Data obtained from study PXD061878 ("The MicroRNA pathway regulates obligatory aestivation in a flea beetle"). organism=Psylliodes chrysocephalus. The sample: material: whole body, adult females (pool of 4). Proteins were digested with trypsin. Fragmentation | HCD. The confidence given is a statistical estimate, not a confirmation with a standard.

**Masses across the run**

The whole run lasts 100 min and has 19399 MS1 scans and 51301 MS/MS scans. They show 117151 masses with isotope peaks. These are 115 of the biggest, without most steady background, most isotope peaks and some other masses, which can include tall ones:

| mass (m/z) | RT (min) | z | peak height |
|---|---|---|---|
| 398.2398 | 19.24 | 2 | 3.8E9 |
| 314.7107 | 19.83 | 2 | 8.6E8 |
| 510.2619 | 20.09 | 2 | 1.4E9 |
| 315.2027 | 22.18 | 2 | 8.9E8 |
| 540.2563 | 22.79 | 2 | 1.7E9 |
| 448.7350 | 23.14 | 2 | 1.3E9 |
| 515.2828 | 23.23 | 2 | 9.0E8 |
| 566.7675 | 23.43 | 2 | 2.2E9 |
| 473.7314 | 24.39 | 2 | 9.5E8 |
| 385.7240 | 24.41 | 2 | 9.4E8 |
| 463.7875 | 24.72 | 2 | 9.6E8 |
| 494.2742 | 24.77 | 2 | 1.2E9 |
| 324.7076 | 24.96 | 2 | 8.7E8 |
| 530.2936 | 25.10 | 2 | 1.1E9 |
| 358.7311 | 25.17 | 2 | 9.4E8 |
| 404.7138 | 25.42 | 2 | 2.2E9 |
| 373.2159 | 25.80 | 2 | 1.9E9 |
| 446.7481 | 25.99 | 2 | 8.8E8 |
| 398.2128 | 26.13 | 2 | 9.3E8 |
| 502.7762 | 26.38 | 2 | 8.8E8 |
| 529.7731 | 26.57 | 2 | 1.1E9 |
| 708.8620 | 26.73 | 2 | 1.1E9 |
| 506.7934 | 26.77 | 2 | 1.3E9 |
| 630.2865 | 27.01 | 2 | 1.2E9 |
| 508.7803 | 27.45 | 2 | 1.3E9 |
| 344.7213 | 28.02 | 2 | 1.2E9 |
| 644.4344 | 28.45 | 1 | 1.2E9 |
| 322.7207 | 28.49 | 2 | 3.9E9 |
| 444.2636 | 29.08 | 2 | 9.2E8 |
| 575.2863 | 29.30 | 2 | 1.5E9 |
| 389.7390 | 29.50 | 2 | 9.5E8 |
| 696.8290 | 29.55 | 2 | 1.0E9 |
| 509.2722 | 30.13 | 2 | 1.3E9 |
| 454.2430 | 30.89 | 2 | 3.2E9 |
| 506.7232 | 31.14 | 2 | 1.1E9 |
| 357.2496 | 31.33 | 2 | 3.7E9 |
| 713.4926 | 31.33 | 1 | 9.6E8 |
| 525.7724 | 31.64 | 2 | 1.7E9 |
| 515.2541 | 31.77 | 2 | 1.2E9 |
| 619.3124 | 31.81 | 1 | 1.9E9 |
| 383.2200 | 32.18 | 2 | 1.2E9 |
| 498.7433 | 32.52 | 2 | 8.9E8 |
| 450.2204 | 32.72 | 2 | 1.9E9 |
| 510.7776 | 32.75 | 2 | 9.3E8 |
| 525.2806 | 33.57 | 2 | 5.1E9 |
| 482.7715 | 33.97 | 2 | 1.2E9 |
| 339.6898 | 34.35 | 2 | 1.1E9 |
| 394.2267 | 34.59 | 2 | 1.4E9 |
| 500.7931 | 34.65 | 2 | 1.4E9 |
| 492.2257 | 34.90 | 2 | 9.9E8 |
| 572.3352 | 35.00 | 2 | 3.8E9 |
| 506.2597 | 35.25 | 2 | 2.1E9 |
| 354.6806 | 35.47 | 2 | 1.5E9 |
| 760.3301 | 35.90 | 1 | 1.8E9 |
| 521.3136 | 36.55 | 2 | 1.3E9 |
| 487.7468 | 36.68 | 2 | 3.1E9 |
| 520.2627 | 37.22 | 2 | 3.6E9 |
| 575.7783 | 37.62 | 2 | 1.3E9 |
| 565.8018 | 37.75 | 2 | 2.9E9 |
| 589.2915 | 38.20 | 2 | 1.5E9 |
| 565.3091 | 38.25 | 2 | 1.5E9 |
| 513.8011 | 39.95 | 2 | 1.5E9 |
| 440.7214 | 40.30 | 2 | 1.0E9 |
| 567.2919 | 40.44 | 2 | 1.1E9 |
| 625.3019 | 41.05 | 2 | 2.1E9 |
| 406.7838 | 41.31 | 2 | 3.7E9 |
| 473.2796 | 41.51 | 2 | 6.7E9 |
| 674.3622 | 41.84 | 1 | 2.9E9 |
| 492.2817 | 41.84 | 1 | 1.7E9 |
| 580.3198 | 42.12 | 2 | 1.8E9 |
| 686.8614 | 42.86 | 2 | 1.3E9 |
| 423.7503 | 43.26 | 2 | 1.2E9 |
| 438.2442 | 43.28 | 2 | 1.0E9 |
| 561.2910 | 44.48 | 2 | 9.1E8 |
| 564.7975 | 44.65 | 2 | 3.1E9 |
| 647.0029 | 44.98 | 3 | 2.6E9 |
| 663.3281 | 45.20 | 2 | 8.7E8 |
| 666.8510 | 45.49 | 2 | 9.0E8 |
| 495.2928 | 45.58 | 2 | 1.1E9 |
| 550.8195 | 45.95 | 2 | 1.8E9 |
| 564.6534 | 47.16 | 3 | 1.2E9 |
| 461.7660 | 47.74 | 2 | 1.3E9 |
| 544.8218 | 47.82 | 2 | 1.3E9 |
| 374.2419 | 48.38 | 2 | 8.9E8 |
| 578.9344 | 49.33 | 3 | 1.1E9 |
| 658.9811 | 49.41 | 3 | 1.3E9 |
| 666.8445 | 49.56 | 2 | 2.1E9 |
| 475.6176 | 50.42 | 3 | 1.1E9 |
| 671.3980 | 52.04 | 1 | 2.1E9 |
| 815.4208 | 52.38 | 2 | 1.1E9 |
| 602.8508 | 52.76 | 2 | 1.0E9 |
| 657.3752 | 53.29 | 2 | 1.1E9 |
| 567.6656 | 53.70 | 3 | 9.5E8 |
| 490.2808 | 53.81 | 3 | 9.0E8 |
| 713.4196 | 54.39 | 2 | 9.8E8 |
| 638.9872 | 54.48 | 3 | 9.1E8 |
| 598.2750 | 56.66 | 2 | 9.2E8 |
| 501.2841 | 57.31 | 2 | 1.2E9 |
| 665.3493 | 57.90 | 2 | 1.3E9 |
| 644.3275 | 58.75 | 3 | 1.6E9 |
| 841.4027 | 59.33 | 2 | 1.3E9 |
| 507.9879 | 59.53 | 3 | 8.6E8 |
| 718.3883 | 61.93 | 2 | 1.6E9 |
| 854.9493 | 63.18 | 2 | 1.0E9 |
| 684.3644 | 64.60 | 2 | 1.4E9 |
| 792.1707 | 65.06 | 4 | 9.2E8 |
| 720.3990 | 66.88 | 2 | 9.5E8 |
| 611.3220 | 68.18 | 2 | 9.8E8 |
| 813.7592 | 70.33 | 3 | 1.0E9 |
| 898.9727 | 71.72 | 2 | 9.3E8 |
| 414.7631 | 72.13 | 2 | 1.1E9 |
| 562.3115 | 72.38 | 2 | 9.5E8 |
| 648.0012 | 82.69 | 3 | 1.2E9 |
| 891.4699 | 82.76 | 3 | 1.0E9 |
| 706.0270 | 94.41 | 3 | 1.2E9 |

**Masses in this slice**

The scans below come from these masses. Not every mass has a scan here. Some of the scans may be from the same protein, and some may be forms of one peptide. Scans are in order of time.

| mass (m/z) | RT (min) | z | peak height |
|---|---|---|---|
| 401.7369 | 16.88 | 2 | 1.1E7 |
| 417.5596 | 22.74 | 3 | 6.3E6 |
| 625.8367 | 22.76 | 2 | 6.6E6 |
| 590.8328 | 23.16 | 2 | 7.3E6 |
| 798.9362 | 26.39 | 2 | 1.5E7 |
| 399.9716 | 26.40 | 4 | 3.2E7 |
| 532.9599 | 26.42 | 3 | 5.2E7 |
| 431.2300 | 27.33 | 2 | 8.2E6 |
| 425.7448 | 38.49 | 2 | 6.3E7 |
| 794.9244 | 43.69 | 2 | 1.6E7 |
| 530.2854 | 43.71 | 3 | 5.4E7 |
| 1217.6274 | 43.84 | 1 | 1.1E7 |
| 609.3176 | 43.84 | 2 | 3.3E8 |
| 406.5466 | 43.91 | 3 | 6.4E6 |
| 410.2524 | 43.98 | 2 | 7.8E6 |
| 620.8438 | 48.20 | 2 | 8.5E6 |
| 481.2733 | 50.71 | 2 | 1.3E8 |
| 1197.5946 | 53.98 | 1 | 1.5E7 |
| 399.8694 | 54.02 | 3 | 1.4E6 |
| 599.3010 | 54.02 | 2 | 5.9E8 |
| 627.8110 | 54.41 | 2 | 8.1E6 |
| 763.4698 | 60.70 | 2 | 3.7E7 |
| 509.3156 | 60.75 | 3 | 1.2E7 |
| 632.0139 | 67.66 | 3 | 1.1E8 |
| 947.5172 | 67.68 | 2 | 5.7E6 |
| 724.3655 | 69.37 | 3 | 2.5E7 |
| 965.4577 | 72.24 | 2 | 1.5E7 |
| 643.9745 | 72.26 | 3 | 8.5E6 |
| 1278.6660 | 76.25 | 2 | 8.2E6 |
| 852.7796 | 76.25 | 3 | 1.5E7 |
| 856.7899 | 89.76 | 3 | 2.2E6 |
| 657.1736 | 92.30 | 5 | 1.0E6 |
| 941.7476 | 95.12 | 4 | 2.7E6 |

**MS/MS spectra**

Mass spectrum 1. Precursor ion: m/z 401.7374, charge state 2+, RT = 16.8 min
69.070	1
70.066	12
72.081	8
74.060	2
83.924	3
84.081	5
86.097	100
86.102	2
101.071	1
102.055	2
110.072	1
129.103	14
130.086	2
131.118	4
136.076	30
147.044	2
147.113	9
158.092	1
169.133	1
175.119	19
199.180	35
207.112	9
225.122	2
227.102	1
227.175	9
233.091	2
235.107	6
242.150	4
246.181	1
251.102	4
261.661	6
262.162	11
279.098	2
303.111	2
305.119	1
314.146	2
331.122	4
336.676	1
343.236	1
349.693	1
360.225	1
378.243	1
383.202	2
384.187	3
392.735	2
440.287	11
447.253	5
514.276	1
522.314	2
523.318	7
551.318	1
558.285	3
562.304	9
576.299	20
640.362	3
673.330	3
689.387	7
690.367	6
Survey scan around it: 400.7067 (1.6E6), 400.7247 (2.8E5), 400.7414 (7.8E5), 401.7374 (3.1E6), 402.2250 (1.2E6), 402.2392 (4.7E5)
Peak annotations:
y1 +K 147.113
y2 +V 246.181
y3 +N 360.225
y4 +S 447.253
y5 +E 576.299
y6 +L 689.387
b2 +LL 227.175
y1-H2O 129.103
y1-NH3 130.086
y5-H2O 558.285
y6-NH3++ 336.676
a2 199.180
parent-H2O++ 392.735
ESN internal 331.122
imm(V) 72.081
imm(K-NH3) 84.081
imm(L/I) 86.097
imm(E) 102.055
Possible identities: {"LLESNVK": "strong, 95%"}
From: Alcohol dehydrogenase (PSYICH_LOCUS13009, A0A9P0GIU0)

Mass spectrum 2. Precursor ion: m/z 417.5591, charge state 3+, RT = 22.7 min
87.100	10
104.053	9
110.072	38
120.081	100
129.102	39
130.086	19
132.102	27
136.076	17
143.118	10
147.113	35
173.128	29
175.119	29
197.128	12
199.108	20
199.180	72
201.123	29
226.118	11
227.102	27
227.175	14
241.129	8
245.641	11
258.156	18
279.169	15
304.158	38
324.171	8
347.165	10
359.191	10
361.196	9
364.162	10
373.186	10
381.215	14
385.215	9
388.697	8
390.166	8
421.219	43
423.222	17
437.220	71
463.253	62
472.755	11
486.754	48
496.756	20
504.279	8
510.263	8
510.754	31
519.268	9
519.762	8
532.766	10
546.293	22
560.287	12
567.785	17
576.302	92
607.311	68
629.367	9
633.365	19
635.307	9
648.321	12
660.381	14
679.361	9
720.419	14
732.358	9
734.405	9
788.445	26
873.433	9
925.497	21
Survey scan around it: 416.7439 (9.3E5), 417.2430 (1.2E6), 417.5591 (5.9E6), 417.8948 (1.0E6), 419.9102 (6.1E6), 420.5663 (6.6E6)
Peak annotations:
y1 +L 132.102
y2 +F 279.169
y4 +PQ 504.279
y5 +R 660.381
y6 +Q 788.445
y7 +H 925.497
y7++ 463.253
y9++ +PE 576.302
b2 +VP 197.128
b8++ 486.754
b9++ +F 560.287
y9-NH3++ 567.785
PEH internal 364.162
PQF internal 373.186
PEHQR internal 648.321
imm(H) 110.072
imm(F) 120.081
Possible identities: {"VPEHQRPQFL": "very strong, 99%"}
From: ATP synthase subunit d, mitochondrial (PSYICH_LOCUS6147, A0A9P0CL57)

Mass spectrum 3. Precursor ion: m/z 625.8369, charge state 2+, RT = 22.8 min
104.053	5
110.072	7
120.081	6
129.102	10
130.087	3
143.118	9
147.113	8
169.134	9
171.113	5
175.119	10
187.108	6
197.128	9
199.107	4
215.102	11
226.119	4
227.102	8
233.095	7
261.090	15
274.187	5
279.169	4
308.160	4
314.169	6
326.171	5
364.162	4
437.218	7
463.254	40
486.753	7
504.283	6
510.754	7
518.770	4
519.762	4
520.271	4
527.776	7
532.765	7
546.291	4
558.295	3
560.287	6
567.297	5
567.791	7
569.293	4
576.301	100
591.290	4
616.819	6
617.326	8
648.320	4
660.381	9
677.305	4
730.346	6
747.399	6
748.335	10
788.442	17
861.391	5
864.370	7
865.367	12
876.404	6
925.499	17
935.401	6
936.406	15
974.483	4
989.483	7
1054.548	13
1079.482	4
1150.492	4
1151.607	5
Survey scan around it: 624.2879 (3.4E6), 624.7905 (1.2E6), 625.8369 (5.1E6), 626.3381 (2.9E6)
Same neutral mass as scan 2, in a different charge state and at about the same time. Recurring here: scan 2's b9++, y2, y4, y5, y6, y7, y7++ and y9++.
Peak annotations:
y2 +FL 279.169
y4 +PQ 504.283
y5 +R 660.381
y6 +Q 788.442
y7 +H 925.499
y7++ 463.254
y8 +E 1054.548
y8++ 527.776
y9 +P 1151.607
y9++ 576.301
b2 +VP 197.128
b3 +E 326.171
b5 +HQ 591.290
b6 +R 747.399
b8++ +PQ 486.753
b9++ +F 560.287
y8-H2O++ 518.770
y9-H2O++ 567.297
y9-NH3++ 567.791
b3-H2O 308.160
a2 169.134
parent-NH3++ 617.326
PE-CO internal 199.107
PQ internal 226.119
PE internal 227.102
PEH internal 364.162
PEHQR internal 648.320
imm(H) 110.072
imm(F) 120.081
Possible identities: {"VPEHQRPQFL": "very strong, 99%"}
From: ATP synthase subunit d, mitochondrial (PSYICH_LOCUS6147, A0A9P0CL57)

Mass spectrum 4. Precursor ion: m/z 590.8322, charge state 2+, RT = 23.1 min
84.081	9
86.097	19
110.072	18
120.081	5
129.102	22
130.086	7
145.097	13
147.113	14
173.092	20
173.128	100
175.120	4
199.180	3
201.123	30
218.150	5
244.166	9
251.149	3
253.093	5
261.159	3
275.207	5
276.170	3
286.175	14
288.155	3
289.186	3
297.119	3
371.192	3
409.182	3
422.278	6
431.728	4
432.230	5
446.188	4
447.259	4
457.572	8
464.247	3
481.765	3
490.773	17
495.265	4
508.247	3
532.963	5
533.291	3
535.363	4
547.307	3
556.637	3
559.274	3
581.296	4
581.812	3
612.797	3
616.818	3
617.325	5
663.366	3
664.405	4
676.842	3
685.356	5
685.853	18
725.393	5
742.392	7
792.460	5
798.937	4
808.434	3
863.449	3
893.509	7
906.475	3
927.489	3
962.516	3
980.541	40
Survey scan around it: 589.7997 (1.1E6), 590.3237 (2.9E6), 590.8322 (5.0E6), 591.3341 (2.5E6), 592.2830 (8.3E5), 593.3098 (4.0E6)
Peak annotations:
y1 +K 147.113
y2 +K 275.207
y3 +F 422.278
y4 +I 535.363
y5 +E 664.405
y6 +Q 792.460
y7 +T 893.509
y7++ 447.259
y8 +S 980.541
y8++ 490.773
b2 +SI 201.123
b3 +S 288.155
y1-H2O 129.102
y1-NH3 130.086
y8-H2O++ 481.765
b4-H2O 371.192
a2 173.128
IF internal 261.159
FK internal 276.170
STQE internal 446.188
imm(K-NH3) 84.081
imm(L/I) 86.097
imm(F) 120.081
Possible identities: {"SISTQEIFKK": "very strong, 99%"}
From: Alcohol dehydrogenase (PSYICH_LOCUS13009, A0A9P0GIU0)

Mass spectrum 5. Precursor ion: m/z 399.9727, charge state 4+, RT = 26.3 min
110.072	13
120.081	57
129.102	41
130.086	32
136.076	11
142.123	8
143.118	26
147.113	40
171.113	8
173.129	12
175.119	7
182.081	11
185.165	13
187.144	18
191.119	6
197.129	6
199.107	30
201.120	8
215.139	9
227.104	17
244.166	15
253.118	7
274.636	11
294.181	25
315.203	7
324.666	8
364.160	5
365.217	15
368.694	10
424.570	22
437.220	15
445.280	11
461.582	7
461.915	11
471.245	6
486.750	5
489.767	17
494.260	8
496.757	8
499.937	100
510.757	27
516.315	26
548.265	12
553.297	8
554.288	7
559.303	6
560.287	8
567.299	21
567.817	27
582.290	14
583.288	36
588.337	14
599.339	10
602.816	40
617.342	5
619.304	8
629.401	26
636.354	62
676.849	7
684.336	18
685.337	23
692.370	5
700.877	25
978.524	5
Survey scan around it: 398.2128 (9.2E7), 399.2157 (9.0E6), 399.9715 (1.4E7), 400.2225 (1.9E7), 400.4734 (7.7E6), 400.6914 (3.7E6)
Relative to scan 3, this peptide measures about 346.20 Da heavier. Recurring here: scan 3's b2, b8++ and b9++. Shifted by that mass, divided by the ion's charge: scan 3's y7++ to 636.354 (y10++ here), y8++ to 700.877 (y11++ here).
Peak annotations:
y1 +K 147.113
y2 +F 294.181
y3 +A 365.217
y9++ 567.817
y10++ +H 636.354
y10+++ 424.570
y11++ +E 700.877
y12+++ +P 499.937
b2 +VP 197.129
b8++ 486.750
b9++ +F 560.287
y1-H2O 129.102
y1-NH3 130.086
y11-NH3++ 692.370
PEH internal 364.160
imm(H) 110.072
imm(F) 120.081
Possible identities: {"VPEHQRPQFLAFK": "very strong, 99%"}
From: ATP synthase subunit d, mitochondrial (PSYICH_LOCUS6147, A0A9P0CL57)

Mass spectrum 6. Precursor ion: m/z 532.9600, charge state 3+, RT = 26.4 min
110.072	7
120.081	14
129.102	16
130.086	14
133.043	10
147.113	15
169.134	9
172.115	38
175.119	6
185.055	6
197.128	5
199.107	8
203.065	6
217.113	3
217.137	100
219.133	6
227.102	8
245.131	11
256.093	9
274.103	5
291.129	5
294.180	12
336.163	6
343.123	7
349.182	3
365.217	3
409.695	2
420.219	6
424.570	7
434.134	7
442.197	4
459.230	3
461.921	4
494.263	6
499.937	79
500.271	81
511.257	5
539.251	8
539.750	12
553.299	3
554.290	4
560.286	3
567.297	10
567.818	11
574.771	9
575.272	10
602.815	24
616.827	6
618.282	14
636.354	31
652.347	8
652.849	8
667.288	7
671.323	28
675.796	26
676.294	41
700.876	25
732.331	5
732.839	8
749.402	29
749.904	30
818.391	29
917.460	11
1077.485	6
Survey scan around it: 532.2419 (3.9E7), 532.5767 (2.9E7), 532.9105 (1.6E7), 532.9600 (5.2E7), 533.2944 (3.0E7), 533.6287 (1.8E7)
Same neutral mass as scan 5, in a different charge state and at about the same time. Recurring here: that scan's y1, y2, y3, y9++, y10++, y10+++, y11++ and y12+++.
Peak annotations:
y1 +K 147.113
y2 +F 294.180
y3 +A 365.217
y9++ 567.818
y10++ +H 636.354
y10+++ 424.570
y11++ +E 700.876
y12++ +P 749.402
y12+++ 499.937
b2 +VP 197.128
b9++ 560.286
b10++ +L 616.827
b11++ +A 652.347
y1-H2O 129.102
y1-NH3 130.086
a2 169.134
imm(H) 110.072
imm(F) 120.081
y12+++ M+1 500.271
b11++ M+1 652.849
y12++ M+1 749.904
Possible identities: {"VPEHQRPQFLAFK": "very strong, 99%"}
From: ATP synthase subunit d, mitochondrial (PSYICH_LOCUS6147, A0A9P0CL57)
Apparently also in the isolation window: MIDSAC(+57.02)VFHNASSR, 3+, precursor 532.24. Ions: y1 175.119, b2 245.131, y3 349.182, y4 420.219, y6 671.323, y7 818.391, y8 917.460, y9 1077.485

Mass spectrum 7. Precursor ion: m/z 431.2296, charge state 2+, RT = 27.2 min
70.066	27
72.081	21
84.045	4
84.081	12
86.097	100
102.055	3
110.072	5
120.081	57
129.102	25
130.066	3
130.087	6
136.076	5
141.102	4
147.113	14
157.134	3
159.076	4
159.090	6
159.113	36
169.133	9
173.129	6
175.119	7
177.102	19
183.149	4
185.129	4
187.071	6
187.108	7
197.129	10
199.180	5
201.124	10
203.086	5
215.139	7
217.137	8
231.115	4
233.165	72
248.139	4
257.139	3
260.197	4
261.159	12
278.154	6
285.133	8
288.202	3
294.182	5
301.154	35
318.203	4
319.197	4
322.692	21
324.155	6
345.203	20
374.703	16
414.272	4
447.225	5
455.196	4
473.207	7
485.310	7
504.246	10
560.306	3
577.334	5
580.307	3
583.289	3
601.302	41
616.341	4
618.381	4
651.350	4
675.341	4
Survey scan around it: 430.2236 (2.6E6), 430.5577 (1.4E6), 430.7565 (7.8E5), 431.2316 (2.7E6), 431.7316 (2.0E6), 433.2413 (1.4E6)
Peak annotations:
y1 +K 147.113
y2 +N 261.159
y5 +DIW 675.341
b2 +SV 187.108
b5 +DIW 601.302
y1-H2O 129.102
y1-NH3 130.087
b5-H2O 583.289
a2 159.113
imm(V) 72.081
imm(K-NH3) 84.081
imm(L/I) 86.097
imm(W) 159.090
Possible identities: {"SVDIWNK": "very weak, 25%", "FIPPEMK": "very weak, 20%"}
From: Cleavage stimulation factor subunit 3 (PSYICH_LOCUS14198, A0A9P0DCW1), if the peptide is right

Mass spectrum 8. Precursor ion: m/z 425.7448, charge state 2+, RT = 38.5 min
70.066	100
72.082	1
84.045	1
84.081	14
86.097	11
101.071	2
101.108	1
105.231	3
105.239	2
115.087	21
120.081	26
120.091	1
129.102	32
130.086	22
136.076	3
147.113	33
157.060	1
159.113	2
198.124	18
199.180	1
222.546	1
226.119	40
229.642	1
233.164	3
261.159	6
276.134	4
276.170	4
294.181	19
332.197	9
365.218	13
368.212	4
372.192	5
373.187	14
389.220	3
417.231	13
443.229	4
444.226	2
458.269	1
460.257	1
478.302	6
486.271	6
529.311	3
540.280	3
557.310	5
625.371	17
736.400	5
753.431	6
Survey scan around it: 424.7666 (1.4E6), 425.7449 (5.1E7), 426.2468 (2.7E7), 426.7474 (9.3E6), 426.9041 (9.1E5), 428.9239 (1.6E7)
Relative to scan 6, this peptide measures about 746.38 Da lighter. Shared peaks include that scan's y1, y2 and y3.
Peak annotations:
y1 +K 147.113
y2 +F 294.181
y3 +A 365.218
y4 +L 478.302
y5 +F 625.371
y6 +Q 753.431
b2 +PQ 226.119
b3 +F 373.187
b4 +L 486.271
b5 +A 557.310
y1-H2O 129.102
y1-NH3 130.086
y2-H2O 276.170
y6-NH3 736.400
b5-NH3 540.280
a2 198.124
a5 529.311
parent-NH3++ 417.231
FL-CO internal 233.164
FL internal 261.159
QF internal 276.134
FLA internal 332.197
QFL internal 389.220
QFLA internal 460.257
imm(P) 70.066
imm(Q-NH3) 84.045
imm(K-NH3) 84.081
imm(L/I) 86.097
imm(Q) 101.071
imm(K) 101.108
imm(F) 120.081
Possible identities: {"PQFLAFK": "very strong, 99%"}
From: ATP synthase subunit d, mitochondrial (PSYICH_LOCUS6147, A0A9P0CL57)

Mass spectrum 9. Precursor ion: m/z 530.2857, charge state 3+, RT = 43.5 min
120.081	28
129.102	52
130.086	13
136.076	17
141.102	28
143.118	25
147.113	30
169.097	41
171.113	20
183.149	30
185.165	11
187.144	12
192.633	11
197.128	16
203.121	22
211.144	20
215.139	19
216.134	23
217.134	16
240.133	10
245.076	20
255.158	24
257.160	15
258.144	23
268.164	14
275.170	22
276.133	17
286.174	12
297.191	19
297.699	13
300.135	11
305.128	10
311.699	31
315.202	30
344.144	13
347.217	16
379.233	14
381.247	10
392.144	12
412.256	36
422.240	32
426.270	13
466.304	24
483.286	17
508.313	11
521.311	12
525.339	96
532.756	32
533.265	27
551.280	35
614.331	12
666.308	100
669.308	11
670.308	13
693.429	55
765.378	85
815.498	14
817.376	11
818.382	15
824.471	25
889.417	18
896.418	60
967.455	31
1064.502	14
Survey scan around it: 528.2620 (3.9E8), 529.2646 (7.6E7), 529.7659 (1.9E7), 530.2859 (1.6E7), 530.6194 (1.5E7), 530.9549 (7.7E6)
Peak annotations:
y1 +K 147.113
y2 +Q 275.170
y3 +F 422.240
y4 +E 551.280
y5 +D 666.308
y6 +V 765.378
y7 +M 896.418
y8 +A 967.455
y9 +P 1064.502
y9++ 532.756
b2 +SK 216.134
b3 +V 315.202
b4 +P 412.256
b5 +L 525.339
b6++ +P 311.699
b7 +A 693.429
b7++ 347.217
b8 +M 824.471
y1-H2O 129.102
y1-NH3 130.086
y2-H2O 257.160
y2-NH3 258.144
b3-H2O 297.191
b5-NH3 508.313
PA-CO internal 141.102
PA internal 169.097
PL-CO internal 183.149
VP internal 197.128
PL internal 211.144
DE internal 245.076
FQ internal 276.133
PAM internal 300.135
VDE internal 344.144
PLPA internal 379.233
DEF internal 392.144
imm(F) 120.081
Possible identities: {"SKVPLPAMVDEFQK": "very strong, 99%"}
From: ATP synthase subunit d, mitochondrial (PSYICH_LOCUS6147, A0A9P0CL57)

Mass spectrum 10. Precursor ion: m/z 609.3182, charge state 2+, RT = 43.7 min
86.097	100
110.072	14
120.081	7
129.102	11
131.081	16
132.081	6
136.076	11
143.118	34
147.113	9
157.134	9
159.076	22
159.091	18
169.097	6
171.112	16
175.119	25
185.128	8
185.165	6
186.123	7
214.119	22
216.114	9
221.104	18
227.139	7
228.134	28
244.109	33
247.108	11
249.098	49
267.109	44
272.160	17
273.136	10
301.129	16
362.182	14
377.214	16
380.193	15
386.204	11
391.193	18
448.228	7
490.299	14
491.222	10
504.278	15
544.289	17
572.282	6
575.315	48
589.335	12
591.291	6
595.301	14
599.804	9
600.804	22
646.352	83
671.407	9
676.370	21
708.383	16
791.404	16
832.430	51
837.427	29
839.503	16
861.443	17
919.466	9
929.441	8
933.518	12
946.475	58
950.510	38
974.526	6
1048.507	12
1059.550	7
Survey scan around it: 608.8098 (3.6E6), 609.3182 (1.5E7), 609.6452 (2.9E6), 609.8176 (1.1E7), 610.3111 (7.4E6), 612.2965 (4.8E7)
Peak annotations:
y1 +R 175.119
y3 +SE 391.193
y4 +L 504.278
y5 +A 575.315
y6 +A 646.352
y7 +W 832.430
y8 +N 946.475
y9 +I 1059.550
b2 +SA 159.076
b3 +I 272.160
b4 +N 386.204
b5 +W 572.282
y8-NH3 929.441
a2 131.081
a5 544.289
parent-NH3++ 600.804
AI-CO internal 157.134
AI internal 185.128
IN internal 228.134
NW-CO internal 273.136
NW internal 301.129
imm(L/I) 86.097
imm(W) 159.091
Possible identities: {"SAINWAALSER": "very strong, 99%"}
From: ATP synthase subunit d, mitochondrial (PSYICH_LOCUS6147, A0A9P0CL57)

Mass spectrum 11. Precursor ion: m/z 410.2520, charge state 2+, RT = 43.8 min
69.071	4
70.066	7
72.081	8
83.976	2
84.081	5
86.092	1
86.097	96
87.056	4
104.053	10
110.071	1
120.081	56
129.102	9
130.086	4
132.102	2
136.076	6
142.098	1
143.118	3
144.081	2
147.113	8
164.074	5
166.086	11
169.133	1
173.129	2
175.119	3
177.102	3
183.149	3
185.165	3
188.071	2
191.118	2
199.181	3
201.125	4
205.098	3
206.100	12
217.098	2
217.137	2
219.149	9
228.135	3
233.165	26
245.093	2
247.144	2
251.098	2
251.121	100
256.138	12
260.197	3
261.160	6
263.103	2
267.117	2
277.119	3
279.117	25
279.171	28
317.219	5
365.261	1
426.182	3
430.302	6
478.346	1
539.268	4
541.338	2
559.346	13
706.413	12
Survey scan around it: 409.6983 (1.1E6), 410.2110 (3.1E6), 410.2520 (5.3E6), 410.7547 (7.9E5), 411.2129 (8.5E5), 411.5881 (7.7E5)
Peak annotations:
y1 +K 147.113
y2 +L 260.197
y3 +G 317.219
y4 +L 430.302
y5 +E 559.346
y6 +F 706.413
b2 +IF 261.160
y1-H2O 129.102
y1-NH3 130.086
y5-H2O 541.338
a2 233.165
FE internal 277.119
imm(K-NH3) 84.081
imm(L/I) 86.097
imm(F) 120.081
Possible identities: {"IFELGLK": "strong, 85%", "IFEIGIK": "very weak, 10%"}
From: Cleavage stimulation factor subunit 3 (PSYICH_LOCUS14198, A0A9P0DCW1)

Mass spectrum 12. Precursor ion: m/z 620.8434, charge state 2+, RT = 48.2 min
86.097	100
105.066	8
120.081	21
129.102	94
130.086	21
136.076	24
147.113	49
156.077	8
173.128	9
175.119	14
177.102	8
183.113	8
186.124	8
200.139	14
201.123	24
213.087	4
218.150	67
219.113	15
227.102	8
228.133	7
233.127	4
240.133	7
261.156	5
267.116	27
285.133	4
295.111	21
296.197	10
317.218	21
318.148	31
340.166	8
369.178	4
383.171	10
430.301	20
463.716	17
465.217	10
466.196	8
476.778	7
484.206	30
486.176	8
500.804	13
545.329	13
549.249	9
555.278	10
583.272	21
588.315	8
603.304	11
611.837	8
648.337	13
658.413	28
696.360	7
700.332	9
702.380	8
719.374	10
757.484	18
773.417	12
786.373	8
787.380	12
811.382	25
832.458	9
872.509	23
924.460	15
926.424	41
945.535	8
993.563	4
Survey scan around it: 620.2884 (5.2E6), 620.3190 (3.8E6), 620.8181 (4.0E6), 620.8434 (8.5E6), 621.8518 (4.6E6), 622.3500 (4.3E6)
Peak annotations:
y1 +K 147.113
y2 +A 218.150
y3 +V 317.218
y4 +I 430.301
y5 +D 545.329
y6 +L 658.413
y7 +V 757.484
y8 +D 872.509
y9++ +K 500.804
b3 +(-17.03)-QEK 369.178
b4 +D 484.206
b5 +V 583.272
b6 +L 696.360
b7 +D 811.382
b8 +I 924.460
y1-H2O 129.102
y1-NH3 130.086
y2-H2O 200.139
y2-NH3 201.123
b4-H2O 466.196
b6-NH3++ 340.166
a2 213.087
a5 555.278
parent-H2O++ 611.837
imm(L/I) 86.097
Possible identities: {"(-17.03)-QEKDVLDIVAK": "very strong, 99%"}
From: Alcohol dehydrogenase (PSYICH_LOCUS13009, A0A9P0GIU0)

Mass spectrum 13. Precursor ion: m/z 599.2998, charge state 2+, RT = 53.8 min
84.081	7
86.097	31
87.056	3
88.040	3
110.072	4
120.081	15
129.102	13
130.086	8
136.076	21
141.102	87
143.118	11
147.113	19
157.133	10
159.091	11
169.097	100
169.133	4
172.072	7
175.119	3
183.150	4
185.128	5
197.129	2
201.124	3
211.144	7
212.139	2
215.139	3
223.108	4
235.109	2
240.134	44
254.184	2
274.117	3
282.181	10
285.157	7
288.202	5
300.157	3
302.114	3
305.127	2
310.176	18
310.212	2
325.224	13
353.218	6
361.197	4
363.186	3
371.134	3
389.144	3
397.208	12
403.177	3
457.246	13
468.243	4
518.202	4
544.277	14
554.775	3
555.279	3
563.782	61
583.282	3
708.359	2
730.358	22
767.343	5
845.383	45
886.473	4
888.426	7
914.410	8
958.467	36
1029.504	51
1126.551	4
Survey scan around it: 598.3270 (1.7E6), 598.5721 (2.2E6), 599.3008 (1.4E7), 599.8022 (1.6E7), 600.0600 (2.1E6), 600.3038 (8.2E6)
Peak annotations:
y1 +K 147.113
y2 +Y 310.176
y3 +F 457.246
y4 +S 544.277
y5 +W 730.358
y6 +D 845.383
y7 +I 958.467
y8 +A 1029.504
y9 +P 1126.551
y9++ 563.782
b2 +AP 169.097
b3 +A 240.134
b4 +I 353.218
b5 +D 468.243
b8 +WSF 888.426
y1-H2O 129.102
y1-NH3 130.086
y9-H2O++ 554.775
a2 141.102
a3 212.139
a4 325.224
AI-CO internal 157.133
AI internal 185.128
SF internal 235.109
WS internal 274.117
PAI internal 282.181
AID internal 300.157
DW internal 302.114
DWS-H2O internal 371.134
DWS internal 389.144
PAID internal 397.208
imm(K-NH3) 84.081
imm(L/I) 86.097
imm(D) 88.040
imm(F) 120.081
imm(Y) 136.076
imm(W) 159.091
y9-H2O++ M+1 555.279
Possible identities: {"APAIDWSFYK": "very strong, 99%"}
From: ATP synthase subunit d, mitochondrial (PSYICH_LOCUS6147, A0A9P0CL57)

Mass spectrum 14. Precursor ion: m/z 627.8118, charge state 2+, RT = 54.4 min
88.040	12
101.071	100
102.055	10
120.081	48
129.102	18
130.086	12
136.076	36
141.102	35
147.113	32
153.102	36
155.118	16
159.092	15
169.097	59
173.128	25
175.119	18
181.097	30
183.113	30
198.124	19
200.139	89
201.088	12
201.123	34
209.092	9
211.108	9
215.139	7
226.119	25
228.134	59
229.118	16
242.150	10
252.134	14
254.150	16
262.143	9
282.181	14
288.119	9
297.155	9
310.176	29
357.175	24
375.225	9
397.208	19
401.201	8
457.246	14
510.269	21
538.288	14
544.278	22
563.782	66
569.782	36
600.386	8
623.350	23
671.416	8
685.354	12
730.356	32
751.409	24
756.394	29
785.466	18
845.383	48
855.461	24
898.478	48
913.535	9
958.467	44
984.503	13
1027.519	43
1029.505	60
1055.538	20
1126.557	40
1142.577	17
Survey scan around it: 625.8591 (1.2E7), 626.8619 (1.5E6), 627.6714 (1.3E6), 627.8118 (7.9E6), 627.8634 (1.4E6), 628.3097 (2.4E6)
Compared with scan 13, the neutral mass is about 57.02 Da heavier. The peaks in common include scan 13's y3, y4, y5, y6, y7, y8, y9 and y9++. Moved by the same mass: scan 13's b2 to 226.119, b3 to 297.155.
Peak annotations:
y1 +K 147.113
y2 +Y 310.176
y3 +F 457.246
y4 +S 544.278
y5 +W 730.356
y6 +D 845.383
y7 +I 958.467
y8 +A 1029.505
y9 +P 1126.557
y9++ 563.782
b2 +(+57.02)-AP 226.119
b3 +A 297.155
y1-H2O 129.102
y1-NH3 130.086
a1 101.071
a2 198.124
PA-CO internal 141.102
PA internal 169.097
ID-CO internal 201.123
ID internal 229.118
PAI internal 282.181
PAID internal 397.208
imm(D) 88.040
imm(F) 120.081
imm(Y) 136.076
imm(W) 159.092
Possible identities: {"(+57.02)-APAIDWSFYK": "moderate, 80%"}
From: ATP synthase subunit d, mitochondrial (PSYICH_LOCUS6147, A0A9P0CL57), if the peptide is right

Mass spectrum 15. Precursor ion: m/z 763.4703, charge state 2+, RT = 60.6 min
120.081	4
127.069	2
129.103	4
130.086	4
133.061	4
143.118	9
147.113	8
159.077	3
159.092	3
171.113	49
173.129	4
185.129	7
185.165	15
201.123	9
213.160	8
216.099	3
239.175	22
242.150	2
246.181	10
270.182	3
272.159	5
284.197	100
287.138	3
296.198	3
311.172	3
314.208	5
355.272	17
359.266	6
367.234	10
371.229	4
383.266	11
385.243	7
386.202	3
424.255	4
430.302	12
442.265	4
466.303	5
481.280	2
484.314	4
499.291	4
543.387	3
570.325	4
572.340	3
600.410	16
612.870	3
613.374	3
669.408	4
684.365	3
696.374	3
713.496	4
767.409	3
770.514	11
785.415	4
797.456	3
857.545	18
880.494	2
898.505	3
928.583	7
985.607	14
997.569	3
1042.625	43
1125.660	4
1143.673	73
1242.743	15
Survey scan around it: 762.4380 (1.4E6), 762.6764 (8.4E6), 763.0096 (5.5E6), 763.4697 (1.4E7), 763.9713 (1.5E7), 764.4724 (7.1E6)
Peak annotations:
y1 +K 147.113
y2 +V 246.181
y3 +I 359.266
y4 +A 430.302
y5 +L 543.387
y6 +G 600.410
y7 +I 713.496
y8 +G 770.514
y9 +S 857.545
y10 +A 928.583
y11 +G 985.607
y12 +G 1042.625
y13 +T 1143.673
y13++ 572.340
y14 +V 1242.743
b2 +VA 171.113
b3 +L 284.197
b4 +V 383.266
b5 +T 484.314
y1-H2O 129.103
y1-NH3 130.086
y13-H2O 1125.660
y14-H2O++ 612.870
y15-H2O++ 669.408
b5-H2O 466.303
a2 143.118
a4 355.272
TG internal 159.077
VT-CO internal 173.129
AL internal 185.129
LV-CO internal 185.165
VT internal 201.123
LV internal 213.160
TGG internal 216.099
GLA internal 242.150
TGGA internal 287.138
LVT-H2O internal 296.198
LVT internal 314.208
LVTG internal 371.229
ALVT internal 385.243
y14-H2O++ M+1 613.374
Possible identities: {"VALVTGGASGIGLAIVK": "very strong, 99%"}
From: Alcohol dehydrogenase (PSYICH_LOCUS13009, A0A9P0GIU0)

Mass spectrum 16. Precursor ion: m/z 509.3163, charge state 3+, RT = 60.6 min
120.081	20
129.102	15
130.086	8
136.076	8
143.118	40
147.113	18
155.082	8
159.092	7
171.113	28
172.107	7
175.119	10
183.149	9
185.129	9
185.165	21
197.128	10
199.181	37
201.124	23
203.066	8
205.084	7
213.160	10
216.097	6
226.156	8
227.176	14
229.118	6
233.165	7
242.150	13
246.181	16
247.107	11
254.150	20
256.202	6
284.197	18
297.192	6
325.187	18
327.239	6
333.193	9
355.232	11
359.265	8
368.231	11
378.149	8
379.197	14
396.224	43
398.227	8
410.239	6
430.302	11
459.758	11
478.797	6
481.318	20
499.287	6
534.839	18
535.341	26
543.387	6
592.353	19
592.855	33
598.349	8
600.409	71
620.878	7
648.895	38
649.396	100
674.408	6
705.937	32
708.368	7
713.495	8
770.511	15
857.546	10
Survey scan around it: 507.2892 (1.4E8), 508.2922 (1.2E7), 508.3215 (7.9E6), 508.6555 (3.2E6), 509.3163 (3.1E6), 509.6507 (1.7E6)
The same neutral mass as scan 15, in a different charge state and at about the same time. The peaks in common include scan 15's y2, y3, y4, y5, y6, y7, y8 and y9.
Peak annotations:
y1 +K 147.113
y2 +V 246.181
y3 +I 359.265
y4 +A 430.302
y5 +L 543.387
y6 +G 600.409
y7 +I 713.495
y8 +G 770.511
y9 +S 857.546
b2 +VA 171.113
b3 +L 284.197
b7 598.349
y1-H2O 129.102
y1-NH3 130.086
a2 143.118
a3 256.202
TGG internal 216.097
GLA internal 242.150
IGLA internal 355.232
Possible identities: {"VALVTGGASGIGLAIVK": "very strong, 99%"}
From: Alcohol dehydrogenase (PSYICH_LOCUS13009, A0A9P0GIU0)

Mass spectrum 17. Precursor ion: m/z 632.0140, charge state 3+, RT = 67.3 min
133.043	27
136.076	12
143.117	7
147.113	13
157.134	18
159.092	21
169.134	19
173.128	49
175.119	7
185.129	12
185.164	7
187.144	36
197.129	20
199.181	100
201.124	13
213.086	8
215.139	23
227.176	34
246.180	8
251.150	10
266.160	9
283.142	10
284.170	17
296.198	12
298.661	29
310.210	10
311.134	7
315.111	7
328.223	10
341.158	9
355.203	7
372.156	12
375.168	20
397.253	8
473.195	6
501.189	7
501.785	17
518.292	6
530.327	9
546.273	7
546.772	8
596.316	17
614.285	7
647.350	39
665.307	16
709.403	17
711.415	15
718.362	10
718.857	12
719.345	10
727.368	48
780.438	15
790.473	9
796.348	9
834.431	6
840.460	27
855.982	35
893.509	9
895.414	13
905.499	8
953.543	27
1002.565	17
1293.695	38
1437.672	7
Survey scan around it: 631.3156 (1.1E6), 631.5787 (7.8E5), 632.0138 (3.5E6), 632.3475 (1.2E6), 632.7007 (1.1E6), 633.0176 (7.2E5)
Peak annotations:
y1 +K 147.113
y2 +H 284.170
y3 +L 397.253
y6 +SNI 711.415
y7 +E 840.460
y8 +I 953.543
y11 +PGW 1293.695
y11++ 647.350
y12++ +C(+57.02) 727.368
y14++ +TI 834.431
b2 +LI 227.176
b3 +T 328.223
y2-H2O 266.160
y12-H2O++ 718.362
y12-NH3++ 718.857
b3-H2O 310.210
a2 199.181
IT-CO internal 187.144
IT-H2O internal 197.129
IT internal 215.139
LH internal 251.150
C(+57.02)PG internal 315.111
PGW internal 341.158
TIC(+57.02) internal 375.168
C(+57.02)PGW internal 501.189
imm(C(cam)) 133.043
imm(W) 159.092
Possible identities: {"LITIC(+57.02)PGWIESNILHK": "very strong, 99%"}
From: Alcohol dehydrogenase (PSYICH_LOCUS13009, A0A9P0GIU0)

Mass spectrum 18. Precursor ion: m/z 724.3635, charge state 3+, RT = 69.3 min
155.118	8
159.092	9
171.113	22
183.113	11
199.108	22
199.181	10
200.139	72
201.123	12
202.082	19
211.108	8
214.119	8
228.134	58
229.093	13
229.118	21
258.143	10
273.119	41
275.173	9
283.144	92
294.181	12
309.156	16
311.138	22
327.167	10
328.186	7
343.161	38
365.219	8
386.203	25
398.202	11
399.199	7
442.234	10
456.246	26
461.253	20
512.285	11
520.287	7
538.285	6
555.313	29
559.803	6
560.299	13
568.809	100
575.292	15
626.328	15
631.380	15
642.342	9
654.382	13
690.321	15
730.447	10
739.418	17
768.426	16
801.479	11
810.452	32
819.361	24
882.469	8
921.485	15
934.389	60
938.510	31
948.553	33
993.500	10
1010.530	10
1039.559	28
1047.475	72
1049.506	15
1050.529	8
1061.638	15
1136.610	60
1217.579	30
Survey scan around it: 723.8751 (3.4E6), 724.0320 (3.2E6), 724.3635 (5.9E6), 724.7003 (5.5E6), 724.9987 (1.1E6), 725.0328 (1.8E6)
Peak annotations:
y2 +QK 275.173
y3 +W 461.253
y4 +N 575.292
y5 +D 690.321
y6 +E 819.361
y7 +D 934.389
y8 +L 1047.475
y10 +GI 1217.579
b2 +NL 228.134
b3 +D 343.161
b4 +I 456.246
b5 +V 555.313
b6 +V 654.382
b7 +N 768.426
b8 +N 882.469
b10 +AG 1010.530
y2-NH3 258.143
b2-NH3 211.108
b5-NH3 538.285
b10-NH3 993.500
a2 200.139
DIV internal 328.186
VNNA internal 399.199
imm(W) 159.092
Possible identities: {"NLDIVVNNAGILDEDNWQK picked at isotope +1": "very strong, 99%"}
From: Alcohol dehydrogenase (PSYICH_LOCUS13009, A0A9P0GIU0)

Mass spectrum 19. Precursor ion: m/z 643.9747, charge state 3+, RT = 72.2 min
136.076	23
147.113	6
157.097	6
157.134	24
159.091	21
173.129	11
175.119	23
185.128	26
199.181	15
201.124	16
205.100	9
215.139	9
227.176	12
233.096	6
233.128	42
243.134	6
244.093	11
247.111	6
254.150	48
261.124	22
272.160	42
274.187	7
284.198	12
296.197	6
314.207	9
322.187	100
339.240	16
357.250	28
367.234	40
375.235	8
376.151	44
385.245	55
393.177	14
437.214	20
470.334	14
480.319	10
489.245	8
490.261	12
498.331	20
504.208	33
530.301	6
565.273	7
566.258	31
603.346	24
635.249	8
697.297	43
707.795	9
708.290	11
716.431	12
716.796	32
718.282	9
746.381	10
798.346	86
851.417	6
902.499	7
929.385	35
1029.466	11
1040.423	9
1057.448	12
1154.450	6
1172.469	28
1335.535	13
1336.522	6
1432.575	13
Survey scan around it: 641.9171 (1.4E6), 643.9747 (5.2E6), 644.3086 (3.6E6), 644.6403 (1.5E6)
Peak annotations:
y1 +R 175.119
y2 +F 322.187
y3 +D 437.214
y4 +E 566.258
y5 +M 697.297
y6 +T 798.346
y7 +M 929.385
y8 +Q 1057.448
y9 +D 1172.469
y10 +Y 1335.535
y11 +P 1432.575
y11++ 716.796
b2 +IA 185.128
b3 +S 272.160
b4 +L 385.245
b5 +I 498.331
y8-NH3 1040.423
y9-H2O 1154.450
y11-H2O++ 707.795
y11-NH3++ 708.290
b3-H2O 254.150
b4-H2O 367.234
b5-H2O 480.319
a2 157.134
a4 357.250
a5 470.334
SL-CO internal 173.129
LI-CO internal 199.181
SL internal 201.124
MT-CO internal 205.100
LI internal 227.176
MT internal 233.096
PY-CO internal 233.128
DQ internal 244.093
PY internal 261.124
SLI-H2O internal 296.197
SLI internal 314.207
PYD internal 376.151
PYDQ internal 504.208
PYDQM internal 635.249
imm(Y) 136.076
Possible identities: {"IASLIPYDQMTMEDFR": "very strong, 99%"}
From: ATP synthase subunit d, mitochondrial (PSYICH_LOCUS6147, A0A9P0CL57)

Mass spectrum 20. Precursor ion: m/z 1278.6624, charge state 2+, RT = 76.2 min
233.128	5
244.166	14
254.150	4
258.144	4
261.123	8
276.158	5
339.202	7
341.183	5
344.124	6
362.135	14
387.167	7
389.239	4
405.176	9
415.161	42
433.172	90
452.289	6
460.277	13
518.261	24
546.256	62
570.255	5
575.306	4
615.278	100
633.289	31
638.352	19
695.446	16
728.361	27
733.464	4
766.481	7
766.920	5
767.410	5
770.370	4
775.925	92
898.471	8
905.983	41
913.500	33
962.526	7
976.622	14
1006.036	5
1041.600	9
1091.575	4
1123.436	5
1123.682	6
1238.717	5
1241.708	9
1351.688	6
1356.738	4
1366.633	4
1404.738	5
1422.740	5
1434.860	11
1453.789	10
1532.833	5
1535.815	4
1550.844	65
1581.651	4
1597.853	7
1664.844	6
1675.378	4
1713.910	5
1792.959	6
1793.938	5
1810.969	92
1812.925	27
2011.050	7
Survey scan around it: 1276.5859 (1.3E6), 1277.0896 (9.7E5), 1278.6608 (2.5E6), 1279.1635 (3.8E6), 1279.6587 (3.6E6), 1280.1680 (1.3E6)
Peak annotations:
y2 +EK 276.158
y3 +L 389.239
y4 +A 460.277
y5 +D 575.306
y8 +PQL 913.500
y9 +K 1041.600
y11 +TV 1241.708
y12 +D 1356.738
y13 +P 1453.789
y14 +P 1550.844
y14++ 775.925
y15 +Y 1713.910
y16 +P 1810.969
y16++ 905.983
y17++ +I 962.526
y18++ +S 1006.036
b3 +(-17.03)-QYS 362.135
b4 +A 433.172
b5 +I 546.256
b6 +S 633.289
y2-H2O 258.144
y14-H2O 1532.833
y14-H2O++ 766.920
y14-NH3++ 767.410
y16-H2O 1792.959
y16-NH3 1793.938
b3-H2O 344.124
b4-H2O 415.161
b6-H2O 615.278
b7-H2O 728.361
a4 405.176
a5 518.261
PY-CO internal 233.128
PY internal 261.123
PQL internal 339.202
PYPPD internal 570.255
PPDTVK internal 638.352
Possible identities: {"(-17.03)-QYSAISIPYPPDTVKPQLDALEK": "very strong, 99%"}
From: ATP synthase subunit d, mitochondrial (PSYICH_LOCUS6147, A0A9P0CL57)

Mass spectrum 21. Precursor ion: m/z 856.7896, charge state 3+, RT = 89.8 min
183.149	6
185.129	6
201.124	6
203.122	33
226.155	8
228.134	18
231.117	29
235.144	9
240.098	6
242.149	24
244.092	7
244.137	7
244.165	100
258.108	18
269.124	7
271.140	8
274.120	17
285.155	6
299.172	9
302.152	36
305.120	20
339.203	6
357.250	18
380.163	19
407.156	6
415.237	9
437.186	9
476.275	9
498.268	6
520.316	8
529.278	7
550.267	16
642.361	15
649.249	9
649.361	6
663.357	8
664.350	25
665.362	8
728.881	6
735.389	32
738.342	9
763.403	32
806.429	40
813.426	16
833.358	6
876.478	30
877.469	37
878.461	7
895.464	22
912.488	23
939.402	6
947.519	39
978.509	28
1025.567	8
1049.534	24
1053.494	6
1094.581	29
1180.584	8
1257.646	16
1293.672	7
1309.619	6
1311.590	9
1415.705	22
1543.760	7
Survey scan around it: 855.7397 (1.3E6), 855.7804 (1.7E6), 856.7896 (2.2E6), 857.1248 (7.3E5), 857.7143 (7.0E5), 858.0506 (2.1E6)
Peak annotations:
y2 +PK 244.165
y3 +L 357.250
y4 +Y 520.316
y5 +E 649.361
y6 +N 763.403
y7 +L 876.478
y8 +A 947.519
y9 +F 1094.581
y10 +Y 1257.646
y12 +GT 1415.705
y13 +Q 1543.760
y15++ +VI 878.461
b2 +MV 231.117
b3 +A 302.152
b4 +I 415.237
b5 +N 529.278
b6 +L 642.361
b8 +NG 813.426
b9 +V 912.488
b10 +I 1025.567
y2-H2O 226.155
b9-NH3 895.464
a2 203.122
AI internal 185.129
IN internal 228.134
IQ internal 242.149
NE internal 244.092
NGV internal 271.140
LNG internal 285.155
AIN internal 299.172
NEY internal 407.156
Possible identities: {"MVAINLNGVIQGTYFALNEYLPK": "very strong, 99%"}
From: Alcohol dehydrogenase (PSYICH_LOCUS13009, A0A9P0GIU0)

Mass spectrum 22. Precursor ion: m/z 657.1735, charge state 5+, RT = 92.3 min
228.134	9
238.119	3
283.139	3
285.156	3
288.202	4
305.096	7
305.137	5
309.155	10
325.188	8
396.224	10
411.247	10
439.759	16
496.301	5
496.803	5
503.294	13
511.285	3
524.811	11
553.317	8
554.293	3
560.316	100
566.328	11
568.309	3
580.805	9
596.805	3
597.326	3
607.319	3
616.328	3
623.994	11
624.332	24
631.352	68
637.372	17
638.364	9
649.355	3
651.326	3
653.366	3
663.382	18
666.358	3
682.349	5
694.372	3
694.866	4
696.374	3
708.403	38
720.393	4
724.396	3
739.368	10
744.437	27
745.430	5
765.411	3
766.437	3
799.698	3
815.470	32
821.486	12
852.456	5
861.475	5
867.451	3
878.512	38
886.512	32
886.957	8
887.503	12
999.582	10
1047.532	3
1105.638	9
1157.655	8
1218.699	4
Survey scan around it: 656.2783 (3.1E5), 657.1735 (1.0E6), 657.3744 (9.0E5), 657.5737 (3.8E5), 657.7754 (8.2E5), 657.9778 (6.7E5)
Peak annotations: no assignments
Possible identities: unassigned

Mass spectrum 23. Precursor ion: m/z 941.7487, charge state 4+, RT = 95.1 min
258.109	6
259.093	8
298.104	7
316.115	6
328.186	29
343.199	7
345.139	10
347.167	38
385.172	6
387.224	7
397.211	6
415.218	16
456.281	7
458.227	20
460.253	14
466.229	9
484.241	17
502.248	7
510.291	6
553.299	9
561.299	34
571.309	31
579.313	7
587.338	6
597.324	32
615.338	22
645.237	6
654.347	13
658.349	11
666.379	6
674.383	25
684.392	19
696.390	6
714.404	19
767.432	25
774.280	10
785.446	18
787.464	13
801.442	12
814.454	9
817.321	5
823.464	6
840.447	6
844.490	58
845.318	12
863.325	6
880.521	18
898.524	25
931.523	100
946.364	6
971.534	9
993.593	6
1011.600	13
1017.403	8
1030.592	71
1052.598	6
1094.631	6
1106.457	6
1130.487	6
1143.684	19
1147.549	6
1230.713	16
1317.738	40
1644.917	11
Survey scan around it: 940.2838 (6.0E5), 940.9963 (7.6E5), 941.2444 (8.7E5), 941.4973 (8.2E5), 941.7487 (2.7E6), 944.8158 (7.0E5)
Peak annotations: no assignments
Possible identities: none found

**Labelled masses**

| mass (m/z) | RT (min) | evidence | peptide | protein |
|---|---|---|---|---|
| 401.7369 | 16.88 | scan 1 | LLESNVK | Alcohol dehydrogenase (A0A9P0GIU0) |
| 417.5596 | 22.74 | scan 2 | VPEHQRPQFL | ATP synthase subunit d, mitochondrial (A0A9P0CL57) |
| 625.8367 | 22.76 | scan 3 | VPEHQRPQFL | ATP synthase subunit d, mitochondrial (A0A9P0CL57) |
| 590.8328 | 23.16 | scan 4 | SISTQEIFKK | Alcohol dehydrogenase (A0A9P0GIU0) |
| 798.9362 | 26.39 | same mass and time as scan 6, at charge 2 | VPEHQRPQFLAFK | ATP synthase subunit d, mitochondrial (A0A9P0CL57) |
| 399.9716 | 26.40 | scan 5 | VPEHQRPQFLAFK | ATP synthase subunit d, mitochondrial (A0A9P0CL57) |
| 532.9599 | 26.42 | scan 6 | VPEHQRPQFLAFK | ATP synthase subunit d, mitochondrial (A0A9P0CL57) |
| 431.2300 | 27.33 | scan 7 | SVDIWNK (only a guess) | Cleavage stimulation factor subunit 3 (A0A9P0DCW1), if the peptide is right |
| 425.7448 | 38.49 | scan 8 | PQFLAFK | ATP synthase subunit d, mitochondrial (A0A9P0CL57) |
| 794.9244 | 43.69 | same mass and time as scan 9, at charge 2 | SKVPLPAMVDEFQK | ATP synthase subunit d, mitochondrial (A0A9P0CL57) |
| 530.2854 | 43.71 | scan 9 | SKVPLPAMVDEFQK | ATP synthase subunit d, mitochondrial (A0A9P0CL57) |
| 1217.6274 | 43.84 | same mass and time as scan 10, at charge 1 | SAINWAALSER | ATP synthase subunit d, mitochondrial (A0A9P0CL57) |
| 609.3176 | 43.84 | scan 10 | SAINWAALSER | ATP synthase subunit d, mitochondrial (A0A9P0CL57) |
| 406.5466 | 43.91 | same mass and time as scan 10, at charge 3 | SAINWAALSER | ATP synthase subunit d, mitochondrial (A0A9P0CL57) |
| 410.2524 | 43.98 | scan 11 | IFELGLK | Cleavage stimulation factor subunit 3 (A0A9P0DCW1) |
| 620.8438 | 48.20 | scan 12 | (-17.03)-QEKDVLDIVAK | Alcohol dehydrogenase (A0A9P0GIU0) |
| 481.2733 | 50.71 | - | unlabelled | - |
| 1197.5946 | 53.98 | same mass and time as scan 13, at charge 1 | APAIDWSFYK | ATP synthase subunit d, mitochondrial (A0A9P0CL57) |
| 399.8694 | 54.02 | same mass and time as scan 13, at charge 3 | APAIDWSFYK | ATP synthase subunit d, mitochondrial (A0A9P0CL57) |
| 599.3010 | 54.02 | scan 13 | APAIDWSFYK | ATP synthase subunit d, mitochondrial (A0A9P0CL57) |
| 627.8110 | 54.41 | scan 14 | (+57.02)-APAIDWSFYK (uncertain) | ATP synthase subunit d, mitochondrial (A0A9P0CL57), if the peptide is right |
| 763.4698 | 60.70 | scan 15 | VALVTGGASGIGLAIVK | Alcohol dehydrogenase (A0A9P0GIU0) |
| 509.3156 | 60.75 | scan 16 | VALVTGGASGIGLAIVK | Alcohol dehydrogenase (A0A9P0GIU0) |
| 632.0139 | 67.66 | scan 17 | LITIC(+57.02)PGWIESNILHK | Alcohol dehydrogenase (A0A9P0GIU0) |
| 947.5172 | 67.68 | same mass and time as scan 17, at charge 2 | LITIC(+57.02)PGWIESNILHK | Alcohol dehydrogenase (A0A9P0GIU0) |
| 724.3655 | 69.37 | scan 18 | NLDIVVNNAGILDEDNWQK picked at isotope +1 | Alcohol dehydrogenase (A0A9P0GIU0) |
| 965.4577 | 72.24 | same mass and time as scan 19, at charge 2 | IASLIPYDQMTMEDFR | ATP synthase subunit d, mitochondrial (A0A9P0CL57) |
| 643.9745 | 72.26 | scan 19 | IASLIPYDQMTMEDFR | ATP synthase subunit d, mitochondrial (A0A9P0CL57) |
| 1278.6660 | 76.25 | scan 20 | (-17.03)-QYSAISIPYPPDTVKPQLDALEK | ATP synthase subunit d, mitochondrial (A0A9P0CL57) |
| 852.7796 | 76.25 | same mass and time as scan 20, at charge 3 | (-17.03)-QYSAISIPYPPDTVKPQLDALEK | ATP synthase subunit d, mitochondrial (A0A9P0CL57) |
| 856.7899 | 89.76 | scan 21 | MVAINLNGVIQGTYFALNEYLPK | Alcohol dehydrogenase (A0A9P0GIU0) |
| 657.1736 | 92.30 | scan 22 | unlabelled | - |
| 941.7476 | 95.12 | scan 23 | unlabelled | - |

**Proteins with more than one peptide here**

- Scans 1, 4, 12, 15, 16, 17, 18 and 21: 7 peptides of Alcohol dehydrogenase (PSYICH_LOCUS13009, A0A9P0GIU0). These scans cover residues 8-24, 26-32, 85-126, 166-175 and 180-206 of its 217 residues.
- Scans 2, 3, 5, 6, 8, 9, 10, 13, 19 and 20: 8 peptides of ATP synthase subunit d, mitochondrial (PSYICH_LOCUS6147, A0A9P0CL57). These scans cover residues 9-32, 49-95 and 122-137 of its 174 residues. Scan 14 may belong here too.